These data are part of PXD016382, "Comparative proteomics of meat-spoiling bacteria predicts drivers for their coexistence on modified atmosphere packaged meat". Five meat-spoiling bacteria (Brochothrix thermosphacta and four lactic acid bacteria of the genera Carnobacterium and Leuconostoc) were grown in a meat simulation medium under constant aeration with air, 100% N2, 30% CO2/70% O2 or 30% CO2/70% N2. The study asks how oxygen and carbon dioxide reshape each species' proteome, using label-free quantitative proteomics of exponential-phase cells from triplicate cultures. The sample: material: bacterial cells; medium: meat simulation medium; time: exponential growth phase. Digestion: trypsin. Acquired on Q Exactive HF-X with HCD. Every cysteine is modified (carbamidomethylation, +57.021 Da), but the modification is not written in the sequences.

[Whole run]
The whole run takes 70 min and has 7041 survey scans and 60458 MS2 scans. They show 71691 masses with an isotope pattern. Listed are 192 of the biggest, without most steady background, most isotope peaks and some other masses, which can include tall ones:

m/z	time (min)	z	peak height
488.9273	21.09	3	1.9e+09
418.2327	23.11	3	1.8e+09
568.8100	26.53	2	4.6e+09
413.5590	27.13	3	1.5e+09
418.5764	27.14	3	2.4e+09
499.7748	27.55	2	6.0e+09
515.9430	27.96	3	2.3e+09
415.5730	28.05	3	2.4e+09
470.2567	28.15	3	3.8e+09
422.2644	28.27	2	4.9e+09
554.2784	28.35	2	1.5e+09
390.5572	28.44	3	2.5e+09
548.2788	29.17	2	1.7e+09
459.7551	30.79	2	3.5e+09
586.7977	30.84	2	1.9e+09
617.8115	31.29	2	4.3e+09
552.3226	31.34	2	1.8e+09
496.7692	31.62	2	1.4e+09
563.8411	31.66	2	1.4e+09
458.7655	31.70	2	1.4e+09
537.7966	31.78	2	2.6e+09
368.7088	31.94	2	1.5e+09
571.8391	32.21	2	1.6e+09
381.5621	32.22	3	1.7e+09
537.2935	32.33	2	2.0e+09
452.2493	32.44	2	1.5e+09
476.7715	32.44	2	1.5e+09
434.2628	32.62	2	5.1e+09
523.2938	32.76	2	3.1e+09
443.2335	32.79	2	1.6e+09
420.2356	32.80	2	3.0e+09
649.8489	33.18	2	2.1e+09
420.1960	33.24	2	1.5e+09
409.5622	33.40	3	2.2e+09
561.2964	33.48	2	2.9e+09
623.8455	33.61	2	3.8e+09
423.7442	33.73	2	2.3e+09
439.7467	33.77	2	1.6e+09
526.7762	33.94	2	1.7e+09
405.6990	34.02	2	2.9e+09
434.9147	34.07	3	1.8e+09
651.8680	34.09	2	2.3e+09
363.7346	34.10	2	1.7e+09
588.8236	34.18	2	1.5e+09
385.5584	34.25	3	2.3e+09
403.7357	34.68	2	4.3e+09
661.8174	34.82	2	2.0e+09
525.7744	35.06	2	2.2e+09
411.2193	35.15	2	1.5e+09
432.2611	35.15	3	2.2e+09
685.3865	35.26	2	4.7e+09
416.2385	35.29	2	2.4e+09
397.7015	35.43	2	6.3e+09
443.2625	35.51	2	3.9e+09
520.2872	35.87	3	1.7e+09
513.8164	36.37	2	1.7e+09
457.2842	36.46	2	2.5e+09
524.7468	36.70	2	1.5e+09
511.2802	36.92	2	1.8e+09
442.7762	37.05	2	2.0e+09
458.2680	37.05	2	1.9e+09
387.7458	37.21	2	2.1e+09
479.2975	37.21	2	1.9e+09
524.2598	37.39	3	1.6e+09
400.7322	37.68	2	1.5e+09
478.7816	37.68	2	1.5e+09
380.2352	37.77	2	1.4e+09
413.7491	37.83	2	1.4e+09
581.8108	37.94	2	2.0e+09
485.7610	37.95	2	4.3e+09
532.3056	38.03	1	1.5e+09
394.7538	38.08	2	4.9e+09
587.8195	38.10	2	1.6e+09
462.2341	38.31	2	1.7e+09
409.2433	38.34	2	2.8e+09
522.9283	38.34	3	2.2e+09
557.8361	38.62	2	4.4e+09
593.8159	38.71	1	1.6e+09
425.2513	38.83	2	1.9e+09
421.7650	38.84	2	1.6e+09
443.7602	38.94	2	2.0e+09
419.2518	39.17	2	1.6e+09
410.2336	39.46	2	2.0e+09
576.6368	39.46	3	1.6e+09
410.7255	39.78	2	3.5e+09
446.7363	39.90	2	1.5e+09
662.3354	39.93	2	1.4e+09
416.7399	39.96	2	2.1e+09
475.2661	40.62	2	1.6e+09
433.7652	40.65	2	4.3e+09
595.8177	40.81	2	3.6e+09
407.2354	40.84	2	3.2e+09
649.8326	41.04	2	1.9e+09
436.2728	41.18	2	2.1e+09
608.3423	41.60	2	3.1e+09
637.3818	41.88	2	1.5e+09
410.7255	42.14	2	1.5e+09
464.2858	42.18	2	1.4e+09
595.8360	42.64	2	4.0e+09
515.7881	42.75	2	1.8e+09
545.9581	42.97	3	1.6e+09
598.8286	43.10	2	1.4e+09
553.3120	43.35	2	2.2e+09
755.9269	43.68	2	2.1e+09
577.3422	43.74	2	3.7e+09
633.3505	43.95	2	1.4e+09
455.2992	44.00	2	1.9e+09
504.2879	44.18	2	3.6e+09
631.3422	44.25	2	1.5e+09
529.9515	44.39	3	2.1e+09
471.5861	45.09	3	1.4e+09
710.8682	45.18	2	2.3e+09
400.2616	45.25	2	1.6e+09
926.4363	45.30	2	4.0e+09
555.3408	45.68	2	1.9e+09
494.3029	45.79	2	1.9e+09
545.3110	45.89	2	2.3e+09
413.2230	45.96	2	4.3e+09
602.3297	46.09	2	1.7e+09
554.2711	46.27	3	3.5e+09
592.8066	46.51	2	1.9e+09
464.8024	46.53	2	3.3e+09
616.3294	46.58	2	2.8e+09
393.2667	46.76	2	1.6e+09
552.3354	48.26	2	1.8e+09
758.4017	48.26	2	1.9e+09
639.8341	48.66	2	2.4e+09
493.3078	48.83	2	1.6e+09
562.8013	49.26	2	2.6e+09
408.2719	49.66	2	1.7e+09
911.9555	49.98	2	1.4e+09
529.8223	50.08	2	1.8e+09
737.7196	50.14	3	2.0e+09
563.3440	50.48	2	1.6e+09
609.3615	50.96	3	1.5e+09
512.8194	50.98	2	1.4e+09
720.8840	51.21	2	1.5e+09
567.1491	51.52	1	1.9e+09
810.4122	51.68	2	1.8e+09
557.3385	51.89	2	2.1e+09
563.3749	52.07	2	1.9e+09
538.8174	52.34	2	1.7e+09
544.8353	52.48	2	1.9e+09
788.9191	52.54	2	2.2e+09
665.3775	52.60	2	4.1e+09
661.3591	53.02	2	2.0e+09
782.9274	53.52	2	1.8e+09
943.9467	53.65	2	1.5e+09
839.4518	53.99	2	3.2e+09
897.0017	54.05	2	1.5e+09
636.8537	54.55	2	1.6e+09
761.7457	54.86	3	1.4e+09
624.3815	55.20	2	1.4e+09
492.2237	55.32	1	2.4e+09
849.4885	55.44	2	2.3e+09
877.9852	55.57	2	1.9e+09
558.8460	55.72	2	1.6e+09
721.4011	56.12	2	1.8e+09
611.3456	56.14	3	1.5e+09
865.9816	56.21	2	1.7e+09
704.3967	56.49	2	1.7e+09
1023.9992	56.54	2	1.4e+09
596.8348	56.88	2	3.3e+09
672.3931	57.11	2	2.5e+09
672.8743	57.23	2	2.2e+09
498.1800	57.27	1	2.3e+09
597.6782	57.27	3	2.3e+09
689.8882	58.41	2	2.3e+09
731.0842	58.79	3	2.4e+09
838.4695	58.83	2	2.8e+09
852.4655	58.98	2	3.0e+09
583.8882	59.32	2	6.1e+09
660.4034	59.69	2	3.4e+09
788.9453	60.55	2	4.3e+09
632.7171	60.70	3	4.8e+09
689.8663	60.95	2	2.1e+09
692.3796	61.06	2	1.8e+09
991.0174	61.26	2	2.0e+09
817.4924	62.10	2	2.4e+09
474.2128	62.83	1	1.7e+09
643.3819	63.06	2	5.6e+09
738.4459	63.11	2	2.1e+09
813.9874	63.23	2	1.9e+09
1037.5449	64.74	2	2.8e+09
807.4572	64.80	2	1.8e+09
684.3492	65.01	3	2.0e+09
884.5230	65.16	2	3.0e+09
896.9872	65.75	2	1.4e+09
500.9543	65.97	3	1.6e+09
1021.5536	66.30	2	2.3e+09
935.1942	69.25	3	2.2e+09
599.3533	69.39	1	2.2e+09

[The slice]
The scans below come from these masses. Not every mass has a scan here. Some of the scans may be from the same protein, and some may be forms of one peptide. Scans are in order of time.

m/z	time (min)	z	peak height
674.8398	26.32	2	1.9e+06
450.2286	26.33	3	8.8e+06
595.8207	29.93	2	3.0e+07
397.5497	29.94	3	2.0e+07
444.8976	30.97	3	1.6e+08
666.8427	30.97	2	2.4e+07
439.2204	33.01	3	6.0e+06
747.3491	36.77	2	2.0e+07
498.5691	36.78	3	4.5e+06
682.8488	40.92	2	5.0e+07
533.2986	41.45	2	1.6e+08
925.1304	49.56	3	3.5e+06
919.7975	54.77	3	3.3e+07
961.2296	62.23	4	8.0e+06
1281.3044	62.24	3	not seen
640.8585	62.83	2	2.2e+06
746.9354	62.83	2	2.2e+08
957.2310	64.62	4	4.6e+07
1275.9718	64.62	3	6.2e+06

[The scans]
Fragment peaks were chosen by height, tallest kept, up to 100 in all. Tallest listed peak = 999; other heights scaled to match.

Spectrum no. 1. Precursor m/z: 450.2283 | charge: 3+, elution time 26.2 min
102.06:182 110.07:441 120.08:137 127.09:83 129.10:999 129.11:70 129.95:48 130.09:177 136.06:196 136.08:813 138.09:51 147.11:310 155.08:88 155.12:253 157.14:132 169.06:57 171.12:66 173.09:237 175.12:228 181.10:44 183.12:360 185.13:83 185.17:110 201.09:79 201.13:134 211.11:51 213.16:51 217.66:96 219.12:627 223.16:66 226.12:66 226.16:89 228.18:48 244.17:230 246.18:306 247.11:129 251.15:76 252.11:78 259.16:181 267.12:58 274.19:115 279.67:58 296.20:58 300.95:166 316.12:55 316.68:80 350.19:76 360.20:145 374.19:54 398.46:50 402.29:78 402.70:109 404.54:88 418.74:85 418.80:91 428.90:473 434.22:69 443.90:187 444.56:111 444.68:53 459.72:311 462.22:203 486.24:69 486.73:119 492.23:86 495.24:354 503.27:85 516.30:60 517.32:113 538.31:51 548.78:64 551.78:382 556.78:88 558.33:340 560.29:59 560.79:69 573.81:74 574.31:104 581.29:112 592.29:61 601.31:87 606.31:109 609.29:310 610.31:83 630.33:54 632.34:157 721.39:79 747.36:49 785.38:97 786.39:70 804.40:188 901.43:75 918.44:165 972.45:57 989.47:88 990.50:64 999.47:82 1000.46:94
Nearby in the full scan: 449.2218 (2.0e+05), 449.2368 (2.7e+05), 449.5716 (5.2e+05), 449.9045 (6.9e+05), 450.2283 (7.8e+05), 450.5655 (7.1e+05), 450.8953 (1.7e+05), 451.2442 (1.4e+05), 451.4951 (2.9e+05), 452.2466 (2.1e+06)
Annotation:
m/z 175.12: y1 +R
m/z 274.19: y2 +V
m/z 402.29: y3 +K
m/z 517.32: y4 +D
m/z 259.16: y4^2+
m/z 632.34: y5 +D
m/z 316.68: y5^2+
m/z 374.19: y6^2+ +D
m/z 804.40: y7 +G
m/z 402.70: y7^2+
m/z 918.44: y8 +N
m/z 459.72: y8^2+
m/z 989.47: y9 +A
m/z 495.24: y9^2+
m/z 551.78: y10^2+ +I
m/z 601.31: y11^2+ +V
m/z 247.11: b2 +M[Oxidation]V
m/z 360.20: b3 +I
m/z 786.39: y7-18
m/z 972.45: y9-17
m/z 486.24: y9-18^2+
m/z 486.73: y9-17^2+
m/z 183.12: b2-64
m/z 296.20: b3-64
m/z 538.31: b6-64
m/z 219.12: a2
m/z 428.90: parent-64^3+
m/z 129.11: imm. R
Rank 1: M[Oxidation]VIANGDDDKVR
Assignment confidence: 0.99
Could also be: none close
From: UDP-N-acetylmuramate--L-alanine ligase (murC, A0A1D2KZZ0)

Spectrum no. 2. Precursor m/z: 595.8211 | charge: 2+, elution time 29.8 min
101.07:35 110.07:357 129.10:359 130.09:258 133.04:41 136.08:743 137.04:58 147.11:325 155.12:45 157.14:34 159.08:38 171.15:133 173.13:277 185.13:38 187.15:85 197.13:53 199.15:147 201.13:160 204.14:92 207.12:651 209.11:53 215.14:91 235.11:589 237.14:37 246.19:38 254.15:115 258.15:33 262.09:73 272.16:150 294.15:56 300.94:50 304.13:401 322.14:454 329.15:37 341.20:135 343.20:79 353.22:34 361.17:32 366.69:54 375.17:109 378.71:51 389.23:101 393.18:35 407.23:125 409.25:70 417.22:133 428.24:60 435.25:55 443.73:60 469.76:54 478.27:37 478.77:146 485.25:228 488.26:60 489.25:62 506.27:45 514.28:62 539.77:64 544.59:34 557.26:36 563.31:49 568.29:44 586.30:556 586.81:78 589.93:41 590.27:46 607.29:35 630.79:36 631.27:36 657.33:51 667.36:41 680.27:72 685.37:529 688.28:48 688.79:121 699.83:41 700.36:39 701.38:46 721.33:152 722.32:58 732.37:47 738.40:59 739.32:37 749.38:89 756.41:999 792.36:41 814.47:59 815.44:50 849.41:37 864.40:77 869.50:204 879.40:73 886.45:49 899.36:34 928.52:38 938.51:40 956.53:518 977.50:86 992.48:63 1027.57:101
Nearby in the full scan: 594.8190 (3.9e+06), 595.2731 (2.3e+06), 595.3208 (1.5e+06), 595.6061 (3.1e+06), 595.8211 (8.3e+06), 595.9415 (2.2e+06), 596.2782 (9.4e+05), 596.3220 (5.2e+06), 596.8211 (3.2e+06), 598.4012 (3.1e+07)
Annotation:
m/z 147.11: y1 +K
m/z 204.14: y2 +G
m/z 341.20: y3 +H
m/z 485.25: y5 +GS
m/z 586.30: y6 +T
m/z 685.37: y7 +V
m/z 756.41: y8 +A
m/z 378.71: y8^2+
m/z 869.50: y9 +I
m/z 435.25: y9^2+
m/z 956.53: y10 +S
m/z 478.77: y10^2+
m/z 1027.57: y11 +A
m/z 514.28: y11^2+
m/z 235.11: b2 +YA
m/z 322.14: b3 +S
m/z 506.27: b5 +IA
m/z 129.10: y1-18
m/z 130.09: y1-17
m/z 568.29: y6-18
m/z 667.36: y7-18
m/z 738.40: y8-18
m/z 938.51: y10-18
m/z 469.76: y10-18^2+
m/z 304.13: b3-18
m/z 417.22: b4-18
m/z 488.26: b5-18
m/z 207.12: a2
m/z 478.27: a5
m/z 586.81: parent-18^2+
m/z 157.14: internal IA-28
m/z 159.08: internal AS
m/z 173.13: internal SI-28
m/z 185.13: internal IA
m/z 201.13: internal SI
m/z 254.15: internal ASI-18
m/z 258.15: internal VTG
m/z 272.16: internal ASI
m/z 343.20: internal ASIA
m/z 110.07: imm. H
m/z 136.08: imm. Y
Rank 1: YASIAVTGSHGK
Assignment confidence: 0.99
Could also be: none close
From: UDP-N-acetylmuramate--L-alanine ligase (murC, A0A1D2KZZ0)

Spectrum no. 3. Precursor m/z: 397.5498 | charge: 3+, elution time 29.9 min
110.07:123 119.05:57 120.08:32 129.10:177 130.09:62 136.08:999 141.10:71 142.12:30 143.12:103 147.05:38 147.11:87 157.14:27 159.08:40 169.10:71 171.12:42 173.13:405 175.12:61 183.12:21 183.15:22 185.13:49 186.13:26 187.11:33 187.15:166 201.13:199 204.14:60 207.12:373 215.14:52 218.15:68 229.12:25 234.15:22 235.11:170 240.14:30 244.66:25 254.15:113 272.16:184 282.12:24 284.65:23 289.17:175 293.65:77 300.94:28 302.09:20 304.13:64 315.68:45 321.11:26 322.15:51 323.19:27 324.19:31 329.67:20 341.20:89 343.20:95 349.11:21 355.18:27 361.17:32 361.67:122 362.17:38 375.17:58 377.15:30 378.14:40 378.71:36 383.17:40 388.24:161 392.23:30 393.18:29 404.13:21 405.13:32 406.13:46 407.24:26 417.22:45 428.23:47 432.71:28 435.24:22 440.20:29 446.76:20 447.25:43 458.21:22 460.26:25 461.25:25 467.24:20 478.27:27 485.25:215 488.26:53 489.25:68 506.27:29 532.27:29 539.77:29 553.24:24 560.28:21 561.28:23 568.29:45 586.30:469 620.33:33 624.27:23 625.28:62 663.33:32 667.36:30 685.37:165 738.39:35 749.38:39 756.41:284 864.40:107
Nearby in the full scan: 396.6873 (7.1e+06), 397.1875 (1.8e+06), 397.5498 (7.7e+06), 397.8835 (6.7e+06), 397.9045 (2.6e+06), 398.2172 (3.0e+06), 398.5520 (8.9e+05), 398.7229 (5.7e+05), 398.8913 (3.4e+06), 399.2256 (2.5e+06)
Same neutral mass as scan 2, at another charge and at about the same time. The peaks in common include that scan's y1, y2, y3, y5, y6, y7, y8 and y8^2+.
Annotation:
m/z 147.11: y1 +K
m/z 204.14: y2 +G
m/z 341.20: y3 +H
m/z 428.23: y4 +S
m/z 485.25: y5 +G
m/z 586.30: y6 +T
m/z 293.65: y6^2+
m/z 685.37: y7 +V
m/z 756.41: y8 +A
m/z 378.71: y8^2+
m/z 235.11: b2 +YA
m/z 322.15: b3 +S
m/z 506.27: b5 +IA
m/z 129.10: y1-18
m/z 130.09: y1-17
m/z 186.13: y2-18
m/z 187.11: y2-17
m/z 323.19: y3-18
m/z 467.24: y5-18
m/z 568.29: y6-18
m/z 284.65: y6-18^2+
m/z 667.36: y7-18
m/z 738.39: y8-18
m/z 304.13: b3-18
m/z 417.22: b4-18
m/z 488.26: b5-18
m/z 207.12: a2
m/z 478.27: a5
m/z 143.12: internal AV-28
m/z 157.14: internal IA-28
m/z 159.08: internal AS
m/z 171.12: internal AV
m/z 173.13: internal SI-28
m/z 183.12: internal SI-18
m/z 185.13: internal IA
m/z 201.13: internal SI
m/z 254.15: internal ASI-18
m/z 272.16: internal ASI
m/z 282.12: internal GSH
m/z 343.20: internal ASIA
m/z 383.17: internal TGSH
m/z 110.07: imm. H
m/z 136.08: imm. Y
Rank 1: YASIAVTGSHGK
Assignment confidence: 0.99
Could also be: none close
From: UDP-N-acetylmuramate--L-alanine ligase (murC, A0A1D2KZZ0)

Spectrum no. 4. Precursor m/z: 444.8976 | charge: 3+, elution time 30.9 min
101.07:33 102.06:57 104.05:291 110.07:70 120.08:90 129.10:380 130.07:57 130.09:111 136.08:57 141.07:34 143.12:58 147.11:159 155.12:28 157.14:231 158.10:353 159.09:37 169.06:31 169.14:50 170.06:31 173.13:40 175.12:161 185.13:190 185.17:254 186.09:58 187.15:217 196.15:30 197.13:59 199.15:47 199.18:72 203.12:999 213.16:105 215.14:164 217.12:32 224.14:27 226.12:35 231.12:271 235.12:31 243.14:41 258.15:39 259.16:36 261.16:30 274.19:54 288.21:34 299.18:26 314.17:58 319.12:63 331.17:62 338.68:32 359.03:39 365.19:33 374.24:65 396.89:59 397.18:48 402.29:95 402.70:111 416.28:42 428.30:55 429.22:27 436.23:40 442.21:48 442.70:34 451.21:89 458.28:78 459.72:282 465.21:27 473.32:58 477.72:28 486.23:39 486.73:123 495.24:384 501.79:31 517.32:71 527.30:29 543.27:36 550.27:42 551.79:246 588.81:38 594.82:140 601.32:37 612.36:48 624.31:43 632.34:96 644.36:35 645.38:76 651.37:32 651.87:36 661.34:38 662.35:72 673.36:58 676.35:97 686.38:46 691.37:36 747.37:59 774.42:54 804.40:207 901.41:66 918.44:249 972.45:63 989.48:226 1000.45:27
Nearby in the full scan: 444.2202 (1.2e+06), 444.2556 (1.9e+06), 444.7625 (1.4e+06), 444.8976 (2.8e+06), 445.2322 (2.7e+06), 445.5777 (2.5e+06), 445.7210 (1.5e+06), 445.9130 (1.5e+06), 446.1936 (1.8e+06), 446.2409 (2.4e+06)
Against scan 1, this peptide measures about 15.99 Da lighter. Recurring here: that scan's y7, y7^2+, y8, y8^2+, y9, y9^2+, y10^2+ and y11^2+. Moved by the same mass: that scan's b2 to 231.12.
Annotation:
m/z 175.12: y1 +R
m/z 274.19: y2 +V
m/z 402.29: y3 +K
m/z 517.32: y4 +D
m/z 259.16: y4^2+
m/z 632.34: y5 +D
m/z 747.37: y6 +D
m/z 804.40: y7 +G
m/z 402.70: y7^2+
m/z 918.44: y8 +N
m/z 459.72: y8^2+
m/z 989.48: y9 +A
m/z 495.24: y9^2+
m/z 551.79: y10^2+ +I
m/z 601.32: y11^2+ +V
m/z 231.12: b2 +MV
m/z 901.41: y8-17
m/z 451.21: y8-17^2+
m/z 972.45: y9-17
m/z 486.23: y9-18^2+
m/z 486.73: y9-17^2+
m/z 543.27: y10-17^2+
m/z 203.12: a2
m/z 157.14: internal IA-28
m/z 185.13: internal IA
m/z 185.17: internal VI-28
m/z 186.09: internal AN
m/z 213.16: internal VI
m/z 299.18: internal IAN
m/z 104.05: imm. M
Rank 1: MVIANGDDDKVR
Assignment confidence: 0.99
Could also be: none close
From: UDP-N-acetylmuramate--L-alanine ligase (murC, A0A1D2KZZ0)
Probably co-isolated: KVTVEEVNAAM[Oxidation]K [z=3] - y1 147.11, y3 365.19, b4 428.30, y4 436.23, y5 550.27, b6 686.38

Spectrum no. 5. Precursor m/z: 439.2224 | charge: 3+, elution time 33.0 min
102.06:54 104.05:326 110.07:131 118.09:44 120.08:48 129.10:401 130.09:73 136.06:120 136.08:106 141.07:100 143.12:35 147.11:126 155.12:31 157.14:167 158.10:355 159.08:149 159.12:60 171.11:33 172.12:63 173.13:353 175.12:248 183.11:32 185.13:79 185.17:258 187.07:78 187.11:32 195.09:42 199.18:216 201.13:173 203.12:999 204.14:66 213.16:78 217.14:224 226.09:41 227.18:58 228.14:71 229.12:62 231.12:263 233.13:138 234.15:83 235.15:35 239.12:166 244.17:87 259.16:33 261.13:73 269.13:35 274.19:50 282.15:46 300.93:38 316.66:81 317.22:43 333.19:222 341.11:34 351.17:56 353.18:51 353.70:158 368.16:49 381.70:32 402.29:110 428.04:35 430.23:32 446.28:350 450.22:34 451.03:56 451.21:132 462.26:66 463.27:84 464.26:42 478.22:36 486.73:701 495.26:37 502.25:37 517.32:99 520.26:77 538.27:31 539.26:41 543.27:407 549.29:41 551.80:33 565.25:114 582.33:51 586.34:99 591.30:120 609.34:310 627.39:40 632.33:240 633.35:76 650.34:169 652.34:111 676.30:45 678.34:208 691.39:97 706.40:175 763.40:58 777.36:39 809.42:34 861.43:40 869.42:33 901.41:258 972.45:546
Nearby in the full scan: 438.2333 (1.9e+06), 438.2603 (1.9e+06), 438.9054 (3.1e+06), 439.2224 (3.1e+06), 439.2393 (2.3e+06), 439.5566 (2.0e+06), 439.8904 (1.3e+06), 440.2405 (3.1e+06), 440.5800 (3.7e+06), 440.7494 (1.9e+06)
Against scan 4, the neutral mass is about 17.03 Da lighter. Recurring here: scan 4's b2, y1, y2, y3, y4 and y4^2+. Moved by the same mass, divided by the ion's charge: that scan's y8 to 901.41, y8^2+ to 451.21, y9 to 972.45, y9^2+ to 486.73, y10^2+ to 543.27.
Annotation:
m/z 175.12: y1 +R
m/z 274.19: y2 +V
m/z 402.29: y3 +K
m/z 517.32: y4 +D
m/z 259.16: y4^2+
m/z 901.41: y8
m/z 451.21: y8^2+
m/z 972.45: y9 +A
m/z 486.73: y9^2+
m/z 543.27: y10^2+ +I
m/z 231.12: b2 +MV
m/z 203.12: a2
m/z 226.09: internal AN[Ammonia-loss]G
m/z 282.15: internal IAN[Ammonia-loss]
m/z 341.11: internal AN[Ammonia-loss]GD
m/z 104.05: imm. M
Rank 1: MVIAN[Ammonia-loss]GDDDKVR
Assignment confidence: 0.70
Could also be: another sequence or form, probability 0.30
From: UDP-N-acetylmuramate--L-alanine ligase (murC, A0A1D2KZZ0), if the peptide is right

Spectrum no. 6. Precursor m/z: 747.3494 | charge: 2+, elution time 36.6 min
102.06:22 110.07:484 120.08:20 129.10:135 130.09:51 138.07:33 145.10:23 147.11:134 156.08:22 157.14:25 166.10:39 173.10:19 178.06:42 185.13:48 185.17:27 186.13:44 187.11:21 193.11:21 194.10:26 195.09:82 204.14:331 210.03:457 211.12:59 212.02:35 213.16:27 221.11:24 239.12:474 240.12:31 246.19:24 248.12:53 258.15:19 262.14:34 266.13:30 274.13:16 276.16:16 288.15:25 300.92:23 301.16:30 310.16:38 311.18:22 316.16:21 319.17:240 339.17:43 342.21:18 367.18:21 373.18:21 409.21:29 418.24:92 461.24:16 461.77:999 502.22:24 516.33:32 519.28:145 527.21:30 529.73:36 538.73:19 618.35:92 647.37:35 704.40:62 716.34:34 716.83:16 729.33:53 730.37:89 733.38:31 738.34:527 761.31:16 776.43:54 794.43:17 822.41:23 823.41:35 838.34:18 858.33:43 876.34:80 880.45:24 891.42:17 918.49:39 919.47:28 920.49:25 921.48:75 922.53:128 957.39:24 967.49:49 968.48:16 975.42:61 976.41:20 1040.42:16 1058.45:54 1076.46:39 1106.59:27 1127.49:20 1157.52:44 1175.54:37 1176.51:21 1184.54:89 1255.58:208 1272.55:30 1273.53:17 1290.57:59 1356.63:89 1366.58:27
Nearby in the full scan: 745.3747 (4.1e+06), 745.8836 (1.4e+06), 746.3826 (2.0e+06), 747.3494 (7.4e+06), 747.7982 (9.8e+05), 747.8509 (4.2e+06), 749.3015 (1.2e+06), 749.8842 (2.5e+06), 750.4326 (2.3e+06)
Annotation:
m/z 147.11: y1 +K
m/z 204.14: y2 +G
m/z 319.17: y3 +D
m/z 418.24: y4 +V
m/z 519.28: y5 +T
m/z 618.35: y6 +V
m/z 733.38: y7 +D
m/z 880.45: y8 +F
m/z 967.49: y9 +S
m/z 1184.54: y11 +GC
m/z 1255.58: y12 +A
m/z 1356.63: y13 +T
m/z 239.12: b2 +HT
m/z 310.16: b3 +A
m/z 367.18: b4 +G
m/z 527.21: b5 +C
m/z 761.31: b7 +SF
m/z 876.34: b8 +D
m/z 975.42: b9 +V
m/z 1076.46: b10 +T
m/z 538.73: b10^2+
m/z 1175.54: b11 +V
m/z 1290.57: b12 +D
m/z 129.10: y1-18
m/z 130.09: y1-17
m/z 186.13: y2-18
m/z 187.11: y2-17
m/z 301.16: y3-18
m/z 221.11: b2-18
m/z 858.33: b8-18
m/z 1058.45: b10-18
m/z 529.73: b10-18^2+
m/z 1157.52: b11-18
m/z 1272.55: b12-18
m/z 211.12: a2
m/z 738.34: parent-18^2+
m/z 145.10: internal TA-28
m/z 173.10: internal TA
m/z 316.16: internal DVT
m/z 373.18: internal TVDG
m/z 110.07: imm. H
m/z 120.08: imm. F
Rank 1: HTAGCSFDVTVDGK
Assignment confidence: 0.99
Could also be: none close
From: UDP-N-acetylmuramate--L-alanine ligase (murC, A0A1D2KZZ0)

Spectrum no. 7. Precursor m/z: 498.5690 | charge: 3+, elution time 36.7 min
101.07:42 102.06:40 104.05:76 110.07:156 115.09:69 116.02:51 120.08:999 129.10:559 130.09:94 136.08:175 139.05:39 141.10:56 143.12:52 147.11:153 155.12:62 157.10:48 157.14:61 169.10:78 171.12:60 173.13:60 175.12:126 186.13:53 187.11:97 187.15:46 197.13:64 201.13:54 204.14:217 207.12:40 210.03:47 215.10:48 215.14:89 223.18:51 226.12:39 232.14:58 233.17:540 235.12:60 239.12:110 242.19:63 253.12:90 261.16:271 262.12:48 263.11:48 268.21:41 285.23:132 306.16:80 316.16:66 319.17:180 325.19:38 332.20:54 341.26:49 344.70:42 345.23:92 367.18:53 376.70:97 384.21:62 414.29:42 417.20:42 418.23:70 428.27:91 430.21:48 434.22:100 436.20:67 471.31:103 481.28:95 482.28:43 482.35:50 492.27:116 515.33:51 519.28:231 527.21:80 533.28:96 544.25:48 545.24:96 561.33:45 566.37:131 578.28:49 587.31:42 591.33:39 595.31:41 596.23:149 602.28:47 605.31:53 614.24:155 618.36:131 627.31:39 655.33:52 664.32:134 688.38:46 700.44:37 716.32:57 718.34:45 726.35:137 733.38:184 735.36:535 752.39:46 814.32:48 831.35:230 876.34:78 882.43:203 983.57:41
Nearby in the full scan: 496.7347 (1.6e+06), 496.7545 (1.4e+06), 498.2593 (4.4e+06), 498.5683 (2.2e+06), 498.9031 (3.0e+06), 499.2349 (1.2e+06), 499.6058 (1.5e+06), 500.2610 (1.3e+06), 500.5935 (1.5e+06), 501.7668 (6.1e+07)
The same neutral mass as scan 6, in a different charge state and at about the same time. Shared peaks include scan 6's b8, y1, y2, y3, y4, y5, y6 and y7.
Annotation:
m/z 147.11: y1 +K
m/z 204.14: y2 +G
m/z 319.17: y3 +D
m/z 418.23: y4 +V
m/z 519.28: y5 +T
m/z 618.36: y6 +V
m/z 733.38: y7 +D
m/z 239.12: b2 +HT
m/z 367.18: b4 +AG
m/z 527.21: b5 +C
m/z 614.24: b6 +S
m/z 876.34: b8 +FD
m/z 129.10: y1-18
m/z 130.09: y1-17
m/z 186.13: y2-18
m/z 187.11: y2-17
m/z 596.23: b6-18
m/z 316.16: internal DVT
m/z 110.07: imm. H
m/z 120.08: imm. F
Rank 1: HTAGCSFDVTVDGK
Assignment confidence: 0.99
Could also be: none close
From: UDP-N-acetylmuramate--L-alanine ligase (murC, A0A1D2KZZ0)

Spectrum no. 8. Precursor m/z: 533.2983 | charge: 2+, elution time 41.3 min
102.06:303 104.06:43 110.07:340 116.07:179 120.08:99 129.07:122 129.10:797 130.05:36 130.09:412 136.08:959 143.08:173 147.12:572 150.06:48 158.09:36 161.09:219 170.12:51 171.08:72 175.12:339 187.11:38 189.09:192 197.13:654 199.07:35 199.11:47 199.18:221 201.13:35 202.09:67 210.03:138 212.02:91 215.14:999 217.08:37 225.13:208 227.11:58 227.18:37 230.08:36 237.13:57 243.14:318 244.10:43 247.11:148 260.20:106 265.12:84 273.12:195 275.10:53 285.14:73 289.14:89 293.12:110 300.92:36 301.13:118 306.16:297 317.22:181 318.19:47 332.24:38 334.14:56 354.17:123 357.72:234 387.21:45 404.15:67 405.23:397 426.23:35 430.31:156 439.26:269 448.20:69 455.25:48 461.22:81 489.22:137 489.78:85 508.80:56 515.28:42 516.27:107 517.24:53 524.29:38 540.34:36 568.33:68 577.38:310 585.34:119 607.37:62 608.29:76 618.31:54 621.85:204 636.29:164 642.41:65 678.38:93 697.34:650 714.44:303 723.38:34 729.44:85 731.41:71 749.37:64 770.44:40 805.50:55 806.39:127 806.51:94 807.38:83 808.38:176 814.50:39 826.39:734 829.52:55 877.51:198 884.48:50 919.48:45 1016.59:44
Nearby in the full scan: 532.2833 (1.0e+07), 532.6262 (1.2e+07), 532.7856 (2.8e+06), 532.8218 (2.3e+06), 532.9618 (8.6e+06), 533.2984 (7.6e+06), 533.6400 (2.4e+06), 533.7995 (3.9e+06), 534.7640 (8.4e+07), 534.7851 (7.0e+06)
Annotation:
m/z 147.12: y1 +K
m/z 260.20: y2 +I
m/z 317.22: y3 +G
m/z 430.31: y4 +I
m/z 577.38: y5 +F
m/z 714.44: y6 +H
m/z 357.72: y6^2+
m/z 877.51: y7 +Y
m/z 439.26: y7^2+
m/z 489.78: y8^2+ +T
m/z 189.09: b2 +ST
m/z 489.22: b4 +YH
m/z 636.29: b5 +F
m/z 749.37: b6 +I
m/z 806.39: b7 +G
m/z 919.48: b8 +I
m/z 129.10: y1-18
m/z 130.09: y1-17
m/z 171.08: b2-18
m/z 334.14: b3-18
m/z 161.09: a2
m/z 461.22: a4
m/z 608.29: a5
m/z 524.29: parent-18^2+
m/z 318.19: internal FIG
m/z 448.20: internal YHF
m/z 455.25: internal HFIG
m/z 110.07: imm. H
m/z 120.08: imm. F
m/z 136.08: imm. Y
Rank 1: STYHFIGIK
Assignment confidence: 0.99
Could also be: none close
From: UDP-N-acetylmuramate--L-alanine ligase (murC, A0A1D2KZZ0)

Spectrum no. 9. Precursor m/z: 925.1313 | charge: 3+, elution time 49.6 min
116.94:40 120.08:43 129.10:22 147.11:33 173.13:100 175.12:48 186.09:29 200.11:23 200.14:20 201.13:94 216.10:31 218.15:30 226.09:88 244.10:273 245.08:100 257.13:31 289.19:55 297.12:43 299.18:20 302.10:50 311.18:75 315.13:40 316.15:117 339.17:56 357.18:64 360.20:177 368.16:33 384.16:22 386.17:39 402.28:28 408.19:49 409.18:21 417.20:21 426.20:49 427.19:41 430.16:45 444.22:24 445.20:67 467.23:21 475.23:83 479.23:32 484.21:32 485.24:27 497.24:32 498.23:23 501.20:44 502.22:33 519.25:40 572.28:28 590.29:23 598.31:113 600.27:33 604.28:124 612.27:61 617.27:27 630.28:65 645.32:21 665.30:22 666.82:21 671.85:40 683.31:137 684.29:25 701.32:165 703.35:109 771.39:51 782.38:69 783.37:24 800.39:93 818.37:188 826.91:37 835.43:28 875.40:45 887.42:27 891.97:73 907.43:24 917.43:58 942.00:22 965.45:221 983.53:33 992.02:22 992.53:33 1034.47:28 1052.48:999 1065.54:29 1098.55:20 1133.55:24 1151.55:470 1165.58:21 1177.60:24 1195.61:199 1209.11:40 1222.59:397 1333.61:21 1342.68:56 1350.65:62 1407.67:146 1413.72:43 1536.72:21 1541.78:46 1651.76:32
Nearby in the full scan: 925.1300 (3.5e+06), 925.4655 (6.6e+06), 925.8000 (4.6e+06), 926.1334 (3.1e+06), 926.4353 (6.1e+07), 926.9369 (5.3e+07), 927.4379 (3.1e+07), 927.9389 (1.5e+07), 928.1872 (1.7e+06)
Annotation:
m/z 147.11: y1 +K
m/z 218.15: y2 +A
m/z 289.19: y3 +A
m/z 402.28: y4 +I
m/z 983.53: y9
m/z 1098.55: y10 +D
m/z 1195.61: y11 +P
m/z 598.31: y11^2+
m/z 1342.68: y12 +F
m/z 671.85: y12^2+
m/z 1413.72: y13 +A
m/z 1541.78: y15 +GA
m/z 771.39: y15^2+
m/z 835.43: y16^2+ +Q
m/z 891.97: y17^2+ +I
m/z 992.02: y19^2+ +TV
m/z 1065.54: y20^2+ +M[Oxidation]
m/z 1165.58: y22^2+ +AE
m/z 1209.11: y23^2+ +S
m/z 244.10: b2 +EN
m/z 357.18: b3 +I
m/z 444.22: b4 +S
m/z 129.10: y1-18
m/z 200.14: y2-18
m/z 201.13: y2-17
m/z 1177.60: y11-18
m/z 826.91: y16-17^2+
m/z 226.09: b2-18
m/z 339.17: b3-18
m/z 426.20: b4-18
m/z 427.19: b4-17
m/z 497.24: b5-18
m/z 498.23: b5-17
m/z 216.10: a2
m/z 200.11: internal GAA
m/z 257.13: internal QGA
m/z 299.18: internal IQG
m/z 120.08: imm. F
m/z 992.53: y19^2+ isotope
Rank 1: ENISAEM[Oxidation]TVIQGAAFPDSHEEVIAAK
Assignment confidence: 0.99
Could also be: none close
From: UDP-N-acetylmuramate--L-alanine ligase (murC, A0A1D2KZZ0)

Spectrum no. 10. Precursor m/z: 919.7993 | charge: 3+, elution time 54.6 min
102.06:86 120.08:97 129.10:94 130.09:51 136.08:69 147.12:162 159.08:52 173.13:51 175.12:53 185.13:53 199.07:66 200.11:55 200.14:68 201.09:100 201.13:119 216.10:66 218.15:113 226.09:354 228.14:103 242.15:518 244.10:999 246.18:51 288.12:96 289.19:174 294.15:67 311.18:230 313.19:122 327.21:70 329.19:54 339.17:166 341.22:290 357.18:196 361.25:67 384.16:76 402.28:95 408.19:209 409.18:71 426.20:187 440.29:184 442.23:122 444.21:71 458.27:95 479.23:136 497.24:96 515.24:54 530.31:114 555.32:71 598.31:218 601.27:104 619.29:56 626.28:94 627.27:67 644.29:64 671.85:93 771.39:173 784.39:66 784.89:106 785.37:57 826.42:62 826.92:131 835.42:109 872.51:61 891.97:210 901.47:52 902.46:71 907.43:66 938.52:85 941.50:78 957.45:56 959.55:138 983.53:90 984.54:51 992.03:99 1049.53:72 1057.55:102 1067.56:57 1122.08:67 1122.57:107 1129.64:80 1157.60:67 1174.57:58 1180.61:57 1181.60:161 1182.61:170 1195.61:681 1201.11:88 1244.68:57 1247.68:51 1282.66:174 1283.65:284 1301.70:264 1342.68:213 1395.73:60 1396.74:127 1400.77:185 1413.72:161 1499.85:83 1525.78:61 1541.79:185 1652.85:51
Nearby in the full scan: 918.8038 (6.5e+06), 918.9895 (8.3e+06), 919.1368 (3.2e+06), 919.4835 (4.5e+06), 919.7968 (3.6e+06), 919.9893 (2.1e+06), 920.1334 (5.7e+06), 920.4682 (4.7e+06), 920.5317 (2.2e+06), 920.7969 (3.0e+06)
Compared with scan 9, this peptide measures about 16.00 Da lighter. Recurring here: that scan's y12, y12^2+, y13, y15, y15^2+, y16^2+, y17^2+ and y19^2+. Shifted by that mass, divided by the ion's charge: that scan's y20^2+ to 1057.55, y23^2+ to 1201.11.
Annotation:
m/z 147.12: y1 +K
m/z 218.15: y2 +A
m/z 289.19: y3 +A
m/z 402.28: y4 +I
m/z 983.53: y9
m/z 1195.61: y11 +PD
m/z 598.31: y11^2+
m/z 1342.68: y12 +F
m/z 671.85: y12^2+
m/z 1413.72: y13 +A
m/z 1541.79: y15 +GA
m/z 771.39: y15^2+
m/z 835.42: y16^2+ +Q
m/z 891.97: y17^2+ +I
m/z 941.50: y18^2+ +V
m/z 992.03: y19^2+ +T
m/z 1057.55: y20^2+ +M
m/z 1122.08: y21^2+ +E
m/z 1201.11: y23^2+ +SA
m/z 244.10: b2 +EN
m/z 357.18: b3 +I
m/z 444.21: b4 +S
m/z 129.10: y1-18
m/z 130.09: y1-17
m/z 200.14: y2-18
m/z 201.13: y2-17
m/z 826.42: y16-18^2+
m/z 826.92: y16-17^2+
m/z 226.09: b2-18
m/z 339.17: b3-18
m/z 426.20: b4-18
m/z 497.24: b5-18
m/z 626.28: b6-18
m/z 627.27: b6-17
m/z 957.45: b9-18
m/z 102.06: a1
m/z 216.10: a2
m/z 329.19: a3
m/z 159.08: internal SA
m/z 185.13: internal IA
m/z 200.11: internal GAA
m/z 201.09: internal AE
m/z 228.14: internal NI
m/z 288.12: internal SAE
m/z 120.08: imm. F
m/z 1122.57: y21^2+ isotope
Rank 1: ENISAEMTVIQGAAFPDSHEEVIAAK
Assignment confidence: 0.99
Could also be: none close
From: UDP-N-acetylmuramate--L-alanine ligase (murC, A0A1D2KZZ0)
Probably co-isolated: IQVVVGDGLSSAAIGANIR [z=2] - y1 175.12, b2 242.15, b3 341.22, b4 440.29, y5 530.31, y9 872.51, y10 959.55, y12 1129.64, y13 1244.68, y14 1301.70, y15 1400.77, y16 1499.85

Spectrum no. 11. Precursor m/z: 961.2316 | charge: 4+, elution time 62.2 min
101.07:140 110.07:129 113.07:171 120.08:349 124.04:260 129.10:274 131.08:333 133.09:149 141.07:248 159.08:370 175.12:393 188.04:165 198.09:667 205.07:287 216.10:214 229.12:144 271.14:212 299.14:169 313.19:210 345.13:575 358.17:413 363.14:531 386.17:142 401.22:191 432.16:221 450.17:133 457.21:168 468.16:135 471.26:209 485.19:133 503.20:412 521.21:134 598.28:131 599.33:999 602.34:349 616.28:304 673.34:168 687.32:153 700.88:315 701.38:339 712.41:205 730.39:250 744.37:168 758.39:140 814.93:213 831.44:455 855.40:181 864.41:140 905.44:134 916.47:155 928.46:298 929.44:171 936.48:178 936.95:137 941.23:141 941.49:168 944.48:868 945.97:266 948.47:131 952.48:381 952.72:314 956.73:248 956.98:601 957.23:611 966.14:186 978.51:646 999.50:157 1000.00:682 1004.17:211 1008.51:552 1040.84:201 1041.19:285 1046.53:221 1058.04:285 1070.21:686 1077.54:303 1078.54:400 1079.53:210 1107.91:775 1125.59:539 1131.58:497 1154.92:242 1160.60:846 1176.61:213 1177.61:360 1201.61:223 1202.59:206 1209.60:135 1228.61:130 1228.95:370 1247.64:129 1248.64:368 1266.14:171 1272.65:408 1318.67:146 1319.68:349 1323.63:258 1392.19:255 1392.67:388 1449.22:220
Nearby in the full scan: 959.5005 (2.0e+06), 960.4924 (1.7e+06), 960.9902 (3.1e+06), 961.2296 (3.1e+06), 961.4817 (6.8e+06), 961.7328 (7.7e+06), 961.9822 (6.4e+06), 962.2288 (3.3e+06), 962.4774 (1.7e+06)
Annotation:
m/z 175.12: y1 +R
m/z 602.34: y5
m/z 730.39: y6 +Q
m/z 831.44: y7 +T
m/z 978.51: y8 +F
m/z 1125.59: y9 +F
m/z 1272.65: y10 +F
m/z 700.88: y11^2+ +K
m/z 758.39: y12^2+ +D
m/z 814.93: y13^2+ +I
m/z 944.48: y16^2+ +GSD
m/z 1008.51: y17^2+ +Q
m/z 1058.04: y18^2+ +V
m/z 1201.61: y21^2+ +GET
m/z 1266.14: y22^2+ +E
m/z 1323.63: y23^2+ +D
m/z 1392.19: y24^2+ +H
m/z 966.14: y25^3+ +L
m/z 1046.53: y27^3+ +QI
m/z 1070.21: y28^3+ +A
m/z 1107.91: y29^3+ +L
m/z 1131.58: y30^3+ +A
m/z 1160.60: y31^3+ +S
m/z 1209.60: y32^3+ +M[Oxidation]
m/z 1228.61: y33^3+ +G
m/z 159.08: b2 +GT
m/z 216.10: b3 +G
m/z 363.14: b4 +M[Oxidation]
m/z 450.17: b5 +S
m/z 521.21: b6 +A
m/z 864.41: b17^2+
m/z 471.26: y4-17
m/z 999.50: y17-18^2+
m/z 1000.00: y17-17^2+
m/z 141.07: b2-18
m/z 198.09: b3-18
m/z 299.14: b4-64
m/z 345.13: b4-18
m/z 386.17: b5-64
m/z 432.16: b5-18
m/z 457.21: b6-64
m/z 503.20: b6-18
m/z 616.28: b7-18
m/z 687.32: b8-18
m/z 928.46: b10-18
m/z 929.44: b10-17
m/z 855.40: b17-18^2+
m/z 905.44: b18-17^2+
m/z 131.08: a2
m/z 956.73: parent-18^4+
m/z 956.98: parent-17^4+
m/z 205.07: internal GM[Oxidation]
m/z 313.19: internal LAQ
m/z 101.07: imm. Q
m/z 110.07: imm. H
m/z 120.08: imm. F
m/z 701.38: y11^2+ isotope
m/z 957.23: parent-17^4+ isotope
m/z 1228.95: y33^3+ isotope
Rank 1: GTGM[Oxidation]SALAQILHDEGETVQGSDIDKFFFTQNALER
Assignment confidence: 0.99
Could also be: none close
From: UDP-N-acetylmuramate--L-alanine ligase (murC, A0A1D2KZZ0)
Probably co-isolated: IDELMAAVDSYIPTPER [z=2] - b2 229.12, b3 358.17, y3 401.22, y5 599.33, b6 673.34, y6 712.41, b7 744.37, y9 1077.54, y10 1176.61, y11 1247.64

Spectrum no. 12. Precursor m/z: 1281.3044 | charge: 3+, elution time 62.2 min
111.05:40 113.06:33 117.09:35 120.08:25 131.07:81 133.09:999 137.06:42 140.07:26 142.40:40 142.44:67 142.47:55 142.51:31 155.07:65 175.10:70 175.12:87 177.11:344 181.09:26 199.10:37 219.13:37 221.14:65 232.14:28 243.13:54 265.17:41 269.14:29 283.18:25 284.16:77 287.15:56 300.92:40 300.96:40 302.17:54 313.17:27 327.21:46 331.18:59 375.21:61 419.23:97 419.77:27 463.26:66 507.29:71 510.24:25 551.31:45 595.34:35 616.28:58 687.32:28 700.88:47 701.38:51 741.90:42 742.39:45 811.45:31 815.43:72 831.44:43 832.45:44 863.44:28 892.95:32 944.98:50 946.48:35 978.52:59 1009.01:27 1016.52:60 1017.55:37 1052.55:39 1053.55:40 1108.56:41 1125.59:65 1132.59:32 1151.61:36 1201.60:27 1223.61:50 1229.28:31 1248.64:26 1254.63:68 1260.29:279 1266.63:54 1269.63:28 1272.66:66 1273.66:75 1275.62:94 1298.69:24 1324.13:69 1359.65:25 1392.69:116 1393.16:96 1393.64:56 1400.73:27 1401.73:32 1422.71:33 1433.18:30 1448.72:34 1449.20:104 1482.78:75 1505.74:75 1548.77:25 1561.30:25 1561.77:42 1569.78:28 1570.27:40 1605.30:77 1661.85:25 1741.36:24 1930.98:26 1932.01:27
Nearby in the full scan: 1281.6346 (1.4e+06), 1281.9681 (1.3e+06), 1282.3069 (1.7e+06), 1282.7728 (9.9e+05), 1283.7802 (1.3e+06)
Same neutral mass as scan 11, at another charge and at about the same time. Shared peaks include that scan's y1, y7, y8, y9, y10, y11^2+ and y21^2+.
Annotation:
m/z 175.12: y1 +R
m/z 831.44: y7
m/z 978.52: y8 +F
m/z 1125.59: y9 +F
m/z 1272.66: y10 +F
m/z 1400.73: y11 +K
m/z 700.88: y11^2+
m/z 1108.56: y19^2+
m/z 1201.60: y21^2+ +GE
m/z 1448.72: y25^2+
m/z 946.48: b10
m/z 1254.63: y10-18
m/z 863.44: y14-18^2+
m/z 616.28: b7-18
m/z 687.32: b8-18
m/z 1422.71: b14-18
m/z 1275.62: parent-17^3+
m/z 120.08: imm. F
m/z 701.38: y11^2+ isotope
m/z 832.45: y7 isotope
m/z 1273.66: y10 isotope
m/z 1401.73: y11 isotope
m/z 1449.20: y25^2+ isotope
Rank 1: GTGM[Oxidation]SALAQILHDEGETVQGSDIDKFFFTQNALER
Assignment confidence: 0.90
Could also be: none close
From: UDP-N-acetylmuramate--L-alanine ligase (murC, A0A1D2KZZ0)

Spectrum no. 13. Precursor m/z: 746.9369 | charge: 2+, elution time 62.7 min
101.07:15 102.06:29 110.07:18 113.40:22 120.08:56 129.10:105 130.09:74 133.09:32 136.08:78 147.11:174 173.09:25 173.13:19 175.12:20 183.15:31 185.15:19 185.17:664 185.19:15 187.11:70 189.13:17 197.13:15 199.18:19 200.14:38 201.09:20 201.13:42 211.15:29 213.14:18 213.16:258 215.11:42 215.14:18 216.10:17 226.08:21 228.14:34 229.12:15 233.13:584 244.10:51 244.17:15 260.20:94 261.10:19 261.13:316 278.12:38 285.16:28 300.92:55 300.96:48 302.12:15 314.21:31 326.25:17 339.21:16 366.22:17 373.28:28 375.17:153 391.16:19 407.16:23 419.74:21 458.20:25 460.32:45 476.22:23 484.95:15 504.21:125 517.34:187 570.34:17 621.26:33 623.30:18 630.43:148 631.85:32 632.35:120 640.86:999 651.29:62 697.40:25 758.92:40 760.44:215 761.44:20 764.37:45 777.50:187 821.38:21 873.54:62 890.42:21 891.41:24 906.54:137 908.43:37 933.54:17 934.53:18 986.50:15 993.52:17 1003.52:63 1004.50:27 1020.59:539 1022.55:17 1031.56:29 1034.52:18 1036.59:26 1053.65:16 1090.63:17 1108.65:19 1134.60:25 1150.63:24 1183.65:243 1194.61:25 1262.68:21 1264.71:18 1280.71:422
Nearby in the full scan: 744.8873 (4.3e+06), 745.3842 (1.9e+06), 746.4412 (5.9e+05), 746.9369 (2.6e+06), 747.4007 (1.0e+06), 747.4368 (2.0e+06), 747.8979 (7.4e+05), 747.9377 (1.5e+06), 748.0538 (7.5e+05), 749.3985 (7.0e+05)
Annotation:
m/z 147.11: y1 +K
m/z 260.20: y2 +I
m/z 373.28: y3 +L
m/z 460.32: y4 +S
m/z 517.34: y5 +G
m/z 630.43: y6 +L
m/z 777.50: y7 +F
m/z 906.54: y8 +E
m/z 1020.59: y9 +N
m/z 1183.65: y10 +Y
m/z 1280.71: y11 +P
m/z 640.86: y11^2+
m/z 697.40: y12^2+ +I
m/z 213.16: b2 +VI
m/z 129.10: y1-18
m/z 130.09: y1-17
m/z 631.85: y11-18^2+
m/z 632.35: y11-17^2+
m/z 185.17: a2
m/z 173.13: internal SL-28
m/z 183.15: internal IP-28
m/z 201.13: internal SL
m/z 211.15: internal IP
m/z 216.10: internal NE-28
m/z 226.08: internal NE-18
m/z 233.13: internal PY-28
m/z 244.10: internal NE
m/z 261.13: internal PY
m/z 278.12: internal YN
m/z 314.21: internal SLI
m/z 375.17: internal PYN
m/z 391.16: internal NEF
m/z 407.16: internal YNE
m/z 504.21: internal PYNE
m/z 651.29: internal PYNEF
m/z 764.37: internal PYNEFL
m/z 102.06: imm. E
m/z 120.08: imm. F
m/z 136.08: imm. Y
Rank 1: VIPYNEFLGSLIK
Assignment confidence: 0.99
Could also be: none close
From: UDP-N-acetylmuramate--L-alanine ligase (murC, A0A1D2KZZ0)

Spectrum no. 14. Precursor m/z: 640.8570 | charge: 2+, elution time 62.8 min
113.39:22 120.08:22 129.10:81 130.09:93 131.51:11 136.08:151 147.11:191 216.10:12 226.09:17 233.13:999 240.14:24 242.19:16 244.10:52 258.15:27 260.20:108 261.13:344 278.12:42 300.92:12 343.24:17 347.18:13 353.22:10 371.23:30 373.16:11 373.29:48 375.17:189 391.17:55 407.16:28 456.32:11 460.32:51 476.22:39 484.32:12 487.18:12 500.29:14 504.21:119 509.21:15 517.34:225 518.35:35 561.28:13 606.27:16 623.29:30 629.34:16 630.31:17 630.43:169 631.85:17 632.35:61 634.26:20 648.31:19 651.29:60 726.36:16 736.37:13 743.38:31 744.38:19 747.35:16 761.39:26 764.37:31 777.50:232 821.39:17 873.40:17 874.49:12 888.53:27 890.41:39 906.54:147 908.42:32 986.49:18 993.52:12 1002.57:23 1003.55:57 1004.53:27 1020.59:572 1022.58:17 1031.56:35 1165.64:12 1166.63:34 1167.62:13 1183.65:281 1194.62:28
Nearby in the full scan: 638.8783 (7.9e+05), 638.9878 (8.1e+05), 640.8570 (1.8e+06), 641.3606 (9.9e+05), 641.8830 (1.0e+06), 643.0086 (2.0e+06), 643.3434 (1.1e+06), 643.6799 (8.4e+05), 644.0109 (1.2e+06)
Compared with scan 13, this peptide measures about 212.16 Da lighter. The two peak together, so the shorter may have broken off the longer in the ion source. Shared peaks include that scan's y3, y4, y5, y6, y7, y8, y9 and y10.
Annotation:
m/z 147.11: y1 +K
m/z 260.20: y2 +I
m/z 373.29: y3 +L
m/z 460.32: y4 +S
m/z 517.34: y5 +G
m/z 630.43: y6 +L
m/z 777.50: y7 +F
m/z 906.54: y8 +E
m/z 1020.59: y9 +N
m/z 1183.65: y10 +Y
m/z 261.13: b2 +PY
m/z 375.17: b3 +N
m/z 504.21: b4 +E
m/z 651.29: b5 +F
m/z 764.37: b6 +L
m/z 821.39: b7 +G
m/z 908.42: b8 +S
m/z 129.10: y1-18
m/z 130.09: y1-17
m/z 242.19: y2-18
m/z 888.53: y8-18
m/z 1002.57: y9-18
m/z 1165.64: y10-18
m/z 1166.63: y10-17
m/z 634.26: b5-17
m/z 747.35: b6-17
m/z 890.41: b8-18
m/z 233.13: a2
m/z 347.18: a3
m/z 476.22: a4
m/z 623.29: a5
m/z 736.37: a6
m/z 631.85: parent-18^2+
m/z 632.35: parent-17^2+
m/z 216.10: internal NE-28
m/z 226.09: internal NE-18
m/z 240.14: internal LGS-18
m/z 244.10: internal NE
m/z 258.15: internal LGS
m/z 278.12: internal YN
m/z 371.23: internal LGSL
m/z 373.16: internal NEF-18
m/z 391.17: internal NEF
m/z 407.16: internal YNE
m/z 120.08: imm. F
m/z 136.08: imm. Y
Rank 1: PYNEFLGSLIK
Assignment confidence: 0.99
Could also be: none close
From: UDP-N-acetylmuramate--L-alanine ligase (murC, A0A1D2KZZ0)

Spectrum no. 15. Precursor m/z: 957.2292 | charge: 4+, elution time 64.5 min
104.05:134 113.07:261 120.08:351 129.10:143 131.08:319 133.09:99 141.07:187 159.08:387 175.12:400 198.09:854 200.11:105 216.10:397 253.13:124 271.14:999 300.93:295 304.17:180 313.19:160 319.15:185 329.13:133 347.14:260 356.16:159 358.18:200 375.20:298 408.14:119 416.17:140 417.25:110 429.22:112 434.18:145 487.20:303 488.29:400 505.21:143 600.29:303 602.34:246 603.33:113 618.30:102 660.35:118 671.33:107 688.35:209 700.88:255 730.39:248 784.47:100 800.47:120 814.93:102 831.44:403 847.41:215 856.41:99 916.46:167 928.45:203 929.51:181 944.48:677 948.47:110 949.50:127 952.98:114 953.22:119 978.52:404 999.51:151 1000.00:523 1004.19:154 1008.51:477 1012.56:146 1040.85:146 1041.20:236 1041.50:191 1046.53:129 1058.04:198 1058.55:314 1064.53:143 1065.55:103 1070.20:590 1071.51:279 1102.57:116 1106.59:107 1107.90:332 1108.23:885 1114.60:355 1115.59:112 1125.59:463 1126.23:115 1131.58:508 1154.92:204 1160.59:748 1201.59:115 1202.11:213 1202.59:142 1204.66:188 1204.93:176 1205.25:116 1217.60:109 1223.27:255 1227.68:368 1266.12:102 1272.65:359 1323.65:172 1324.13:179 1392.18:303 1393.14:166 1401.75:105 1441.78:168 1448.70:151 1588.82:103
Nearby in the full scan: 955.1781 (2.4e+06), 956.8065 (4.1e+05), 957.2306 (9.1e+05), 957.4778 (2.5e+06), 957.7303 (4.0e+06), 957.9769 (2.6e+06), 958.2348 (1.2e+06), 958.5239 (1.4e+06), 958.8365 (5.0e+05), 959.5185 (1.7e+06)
Against scan 12, the neutral mass is about 16.00 Da lighter. Recurring here: that scan's y1, y7, y8, y9, y10, y11^2+, y21^2+ and y25^2+.
Annotation:
m/z 175.12: y1 +R
m/z 304.17: y2 +E
m/z 417.25: y3 +L
m/z 488.29: y4 +A
m/z 602.34: y5 +N
m/z 730.39: y6 +Q
m/z 831.44: y7 +T
m/z 978.52: y8 +F
m/z 1125.59: y9 +F
m/z 1272.65: y10 +F
m/z 700.88: y11^2+ +K
m/z 814.93: y13^2+ +ID
m/z 944.48: y16^2+ +GSD
m/z 1008.51: y17^2+ +Q
m/z 1058.04: y18^2+ +V
m/z 1201.59: y21^2+ +GET
m/z 1266.12: y22^2+ +E
m/z 1323.65: y23^2+ +D
m/z 1392.18: y24^2+ +H
m/z 928.45: y24^3+
m/z 1448.70: y25^2+ +L
m/z 1046.53: y27^3+ +QI
m/z 1070.20: y28^3+ +A
m/z 1107.90: y29^3+ +L
m/z 1131.58: y30^3+ +A
m/z 1160.59: y31^3+ +S
m/z 1223.27: y33^3+ +GM
m/z 159.08: b2 +GT
m/z 216.10: b3 +G
m/z 347.14: b4 +M
m/z 434.18: b5 +S
m/z 505.21: b6 +A
m/z 618.30: b7 +L
m/z 856.41: b17^2+
m/z 999.51: y17-18^2+
m/z 1000.00: y17-17^2+
m/z 141.07: b2-18
m/z 198.09: b3-18
m/z 329.13: b4-18
m/z 416.17: b5-18
m/z 487.20: b6-18
m/z 600.29: b7-18
m/z 671.33: b8-18
m/z 847.41: b17-18^2+
m/z 131.08: a2
m/z 319.15: a4
m/z 952.98: parent-17^4+
m/z 200.11: internal AQ
m/z 313.19: internal LAQ
m/z 104.05: imm. M
m/z 120.08: imm. F
m/z 953.22: parent-17^4+ isotope
m/z 1058.55: y18^2+ isotope
m/z 1108.23: y29^3+ isotope
Rank 1: GTGMSALAQILHDEGETVQGSDIDKFFFTQNALER
Assignment confidence: 0.99
Could also be: none close
From: UDP-N-acetylmuramate--L-alanine ligase (murC, A0A1D2KZZ0)
Probably co-isolated: GGVIM[Oxidation]DVINAEQAIIAER [z=2] - y3 375.20, b7 688.35, y7 800.47, y10 1114.60, y11 1227.68, y13 1441.78, y14 1588.82

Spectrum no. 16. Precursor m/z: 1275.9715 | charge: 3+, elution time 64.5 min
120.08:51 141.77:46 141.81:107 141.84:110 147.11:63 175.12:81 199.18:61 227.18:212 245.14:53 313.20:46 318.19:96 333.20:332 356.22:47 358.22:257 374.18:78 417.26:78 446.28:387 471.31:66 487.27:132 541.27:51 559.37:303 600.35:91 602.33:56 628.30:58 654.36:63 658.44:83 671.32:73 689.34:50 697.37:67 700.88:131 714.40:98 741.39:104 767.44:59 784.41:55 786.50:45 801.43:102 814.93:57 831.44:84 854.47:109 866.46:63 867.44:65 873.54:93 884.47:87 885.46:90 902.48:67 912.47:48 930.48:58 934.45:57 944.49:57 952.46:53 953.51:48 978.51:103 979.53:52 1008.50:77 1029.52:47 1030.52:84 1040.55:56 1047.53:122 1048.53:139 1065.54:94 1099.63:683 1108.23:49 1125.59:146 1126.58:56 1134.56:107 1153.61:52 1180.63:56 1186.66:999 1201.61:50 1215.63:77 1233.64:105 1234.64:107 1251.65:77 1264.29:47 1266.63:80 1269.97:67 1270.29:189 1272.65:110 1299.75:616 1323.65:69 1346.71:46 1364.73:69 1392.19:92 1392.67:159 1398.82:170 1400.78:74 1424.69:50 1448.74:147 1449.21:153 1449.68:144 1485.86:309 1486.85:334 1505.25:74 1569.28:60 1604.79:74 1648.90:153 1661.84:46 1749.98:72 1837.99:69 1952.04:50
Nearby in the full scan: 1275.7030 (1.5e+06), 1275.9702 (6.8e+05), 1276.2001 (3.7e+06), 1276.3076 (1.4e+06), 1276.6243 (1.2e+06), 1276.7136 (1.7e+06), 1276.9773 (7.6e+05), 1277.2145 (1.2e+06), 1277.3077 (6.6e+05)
Same neutral mass as scan 15, at another charge and at about the same time. Recurring here: that scan's y10, y11^2+, y13^2+, y16^2+, y17^2+, y21^2+, y23^2+ and y24^2+.
Annotation:
m/z 175.12: y1 +R
m/z 417.26: y3 +LE
m/z 602.33: y5 +NA
m/z 831.44: y7 +TQ
m/z 978.51: y8 +F
m/z 1125.59: y9 +F
m/z 1272.65: y10 +F
m/z 700.88: y11^2+ +K
m/z 814.93: y13^2+ +ID
m/z 944.49: y16^2+ +GSD
m/z 1008.50: y17^2+ +Q
m/z 1201.61: y21^2+
m/z 1323.65: y23^2+ +DE
m/z 1392.19: y24^2+ +H
m/z 1505.25: y26^2+ +IL
m/z 1569.28: y27^2+ +Q
m/z 1604.79: y28^2+ +A
m/z 689.34: b8
m/z 930.48: b10 +QI
m/z 1180.63: b12 +LH
m/z 1424.69: b14 +DE
m/z 671.32: b8-18
m/z 912.47: b10-18
m/z 1269.97: parent-18^3+
m/z 1270.29: parent-17^3+
m/z 120.08: imm. F
Rank 1: GTGMSALAQILHDEGETVQGSDIDKFFFTQNALER
Assignment confidence: 0.90
Could also be: none close
From: UDP-N-acetylmuramate--L-alanine ligase (murC, A0A1D2KZZ0)
Probably co-isolated: ILMLENSTYSVISPESGAVILWK [z=2] - y1 147.11, b2 227.18, y2 333.20, b3 358.22, y3 446.28, y4 559.37, b5 600.35, y5 658.44, b6 714.40, y7 786.50, b7 801.43, b8 902.48, b9 1065.54, y10 1099.63, y11 1186.66, b11 1251.65, y12 1299.75, b12 1364.73, y13 1398.82, y14 1485.86, y16 1749.98

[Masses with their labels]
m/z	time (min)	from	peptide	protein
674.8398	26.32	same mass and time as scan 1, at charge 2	M[Oxidation]VIANGDDDKVR	murC
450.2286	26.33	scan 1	M[Oxidation]VIANGDDDKVR	murC
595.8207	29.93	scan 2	YASIAVTGSHGK	murC
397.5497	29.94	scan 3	YASIAVTGSHGK	murC
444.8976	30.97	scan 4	MVIANGDDDKVR	murC
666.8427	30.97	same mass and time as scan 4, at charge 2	MVIANGDDDKVR	murC
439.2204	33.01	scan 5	MVIAN[Ammonia-loss]GDDDKVR (uncertain)	murC, if the peptide is right
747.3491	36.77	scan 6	HTAGCSFDVTVDGK	murC
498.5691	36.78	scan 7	HTAGCSFDVTVDGK	murC
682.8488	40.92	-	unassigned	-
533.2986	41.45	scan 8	STYHFIGIK	murC
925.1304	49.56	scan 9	ENISAEM[Oxidation]TVIQGAAFPDSHEEVIAAK	murC
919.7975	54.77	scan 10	ENISAEMTVIQGAAFPDSHEEVIAAK	murC
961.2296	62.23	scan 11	GTGM[Oxidation]SALAQILHDEGETVQGSDIDKFFFTQNALER	murC
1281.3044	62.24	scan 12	GTGM[Oxidation]SALAQILHDEGETVQGSDIDKFFFTQNALER	murC
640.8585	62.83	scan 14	PYNEFLGSLIK	murC
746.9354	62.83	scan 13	VIPYNEFLGSLIK	murC
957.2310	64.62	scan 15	GTGMSALAQILHDEGETVQGSDIDKFFFTQNALER	murC
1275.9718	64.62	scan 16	GTGMSALAQILHDEGETVQGSDIDKFFFTQNALER	murC

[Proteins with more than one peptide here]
- Scans 1, 2, 3, 4, 6, 7, 8, 9, 10, 11, 12, 13, 14, 15 and 16: 8 peptides of UDP-N-acetylmuramate--L-alanine ligase (murC, A0A1D2KZZ0). These scans cover residues 2-45, 56-81, 87-99, 101-112, 199-210 and 237-250 of its 435 residues. Scan 5 may belong here too.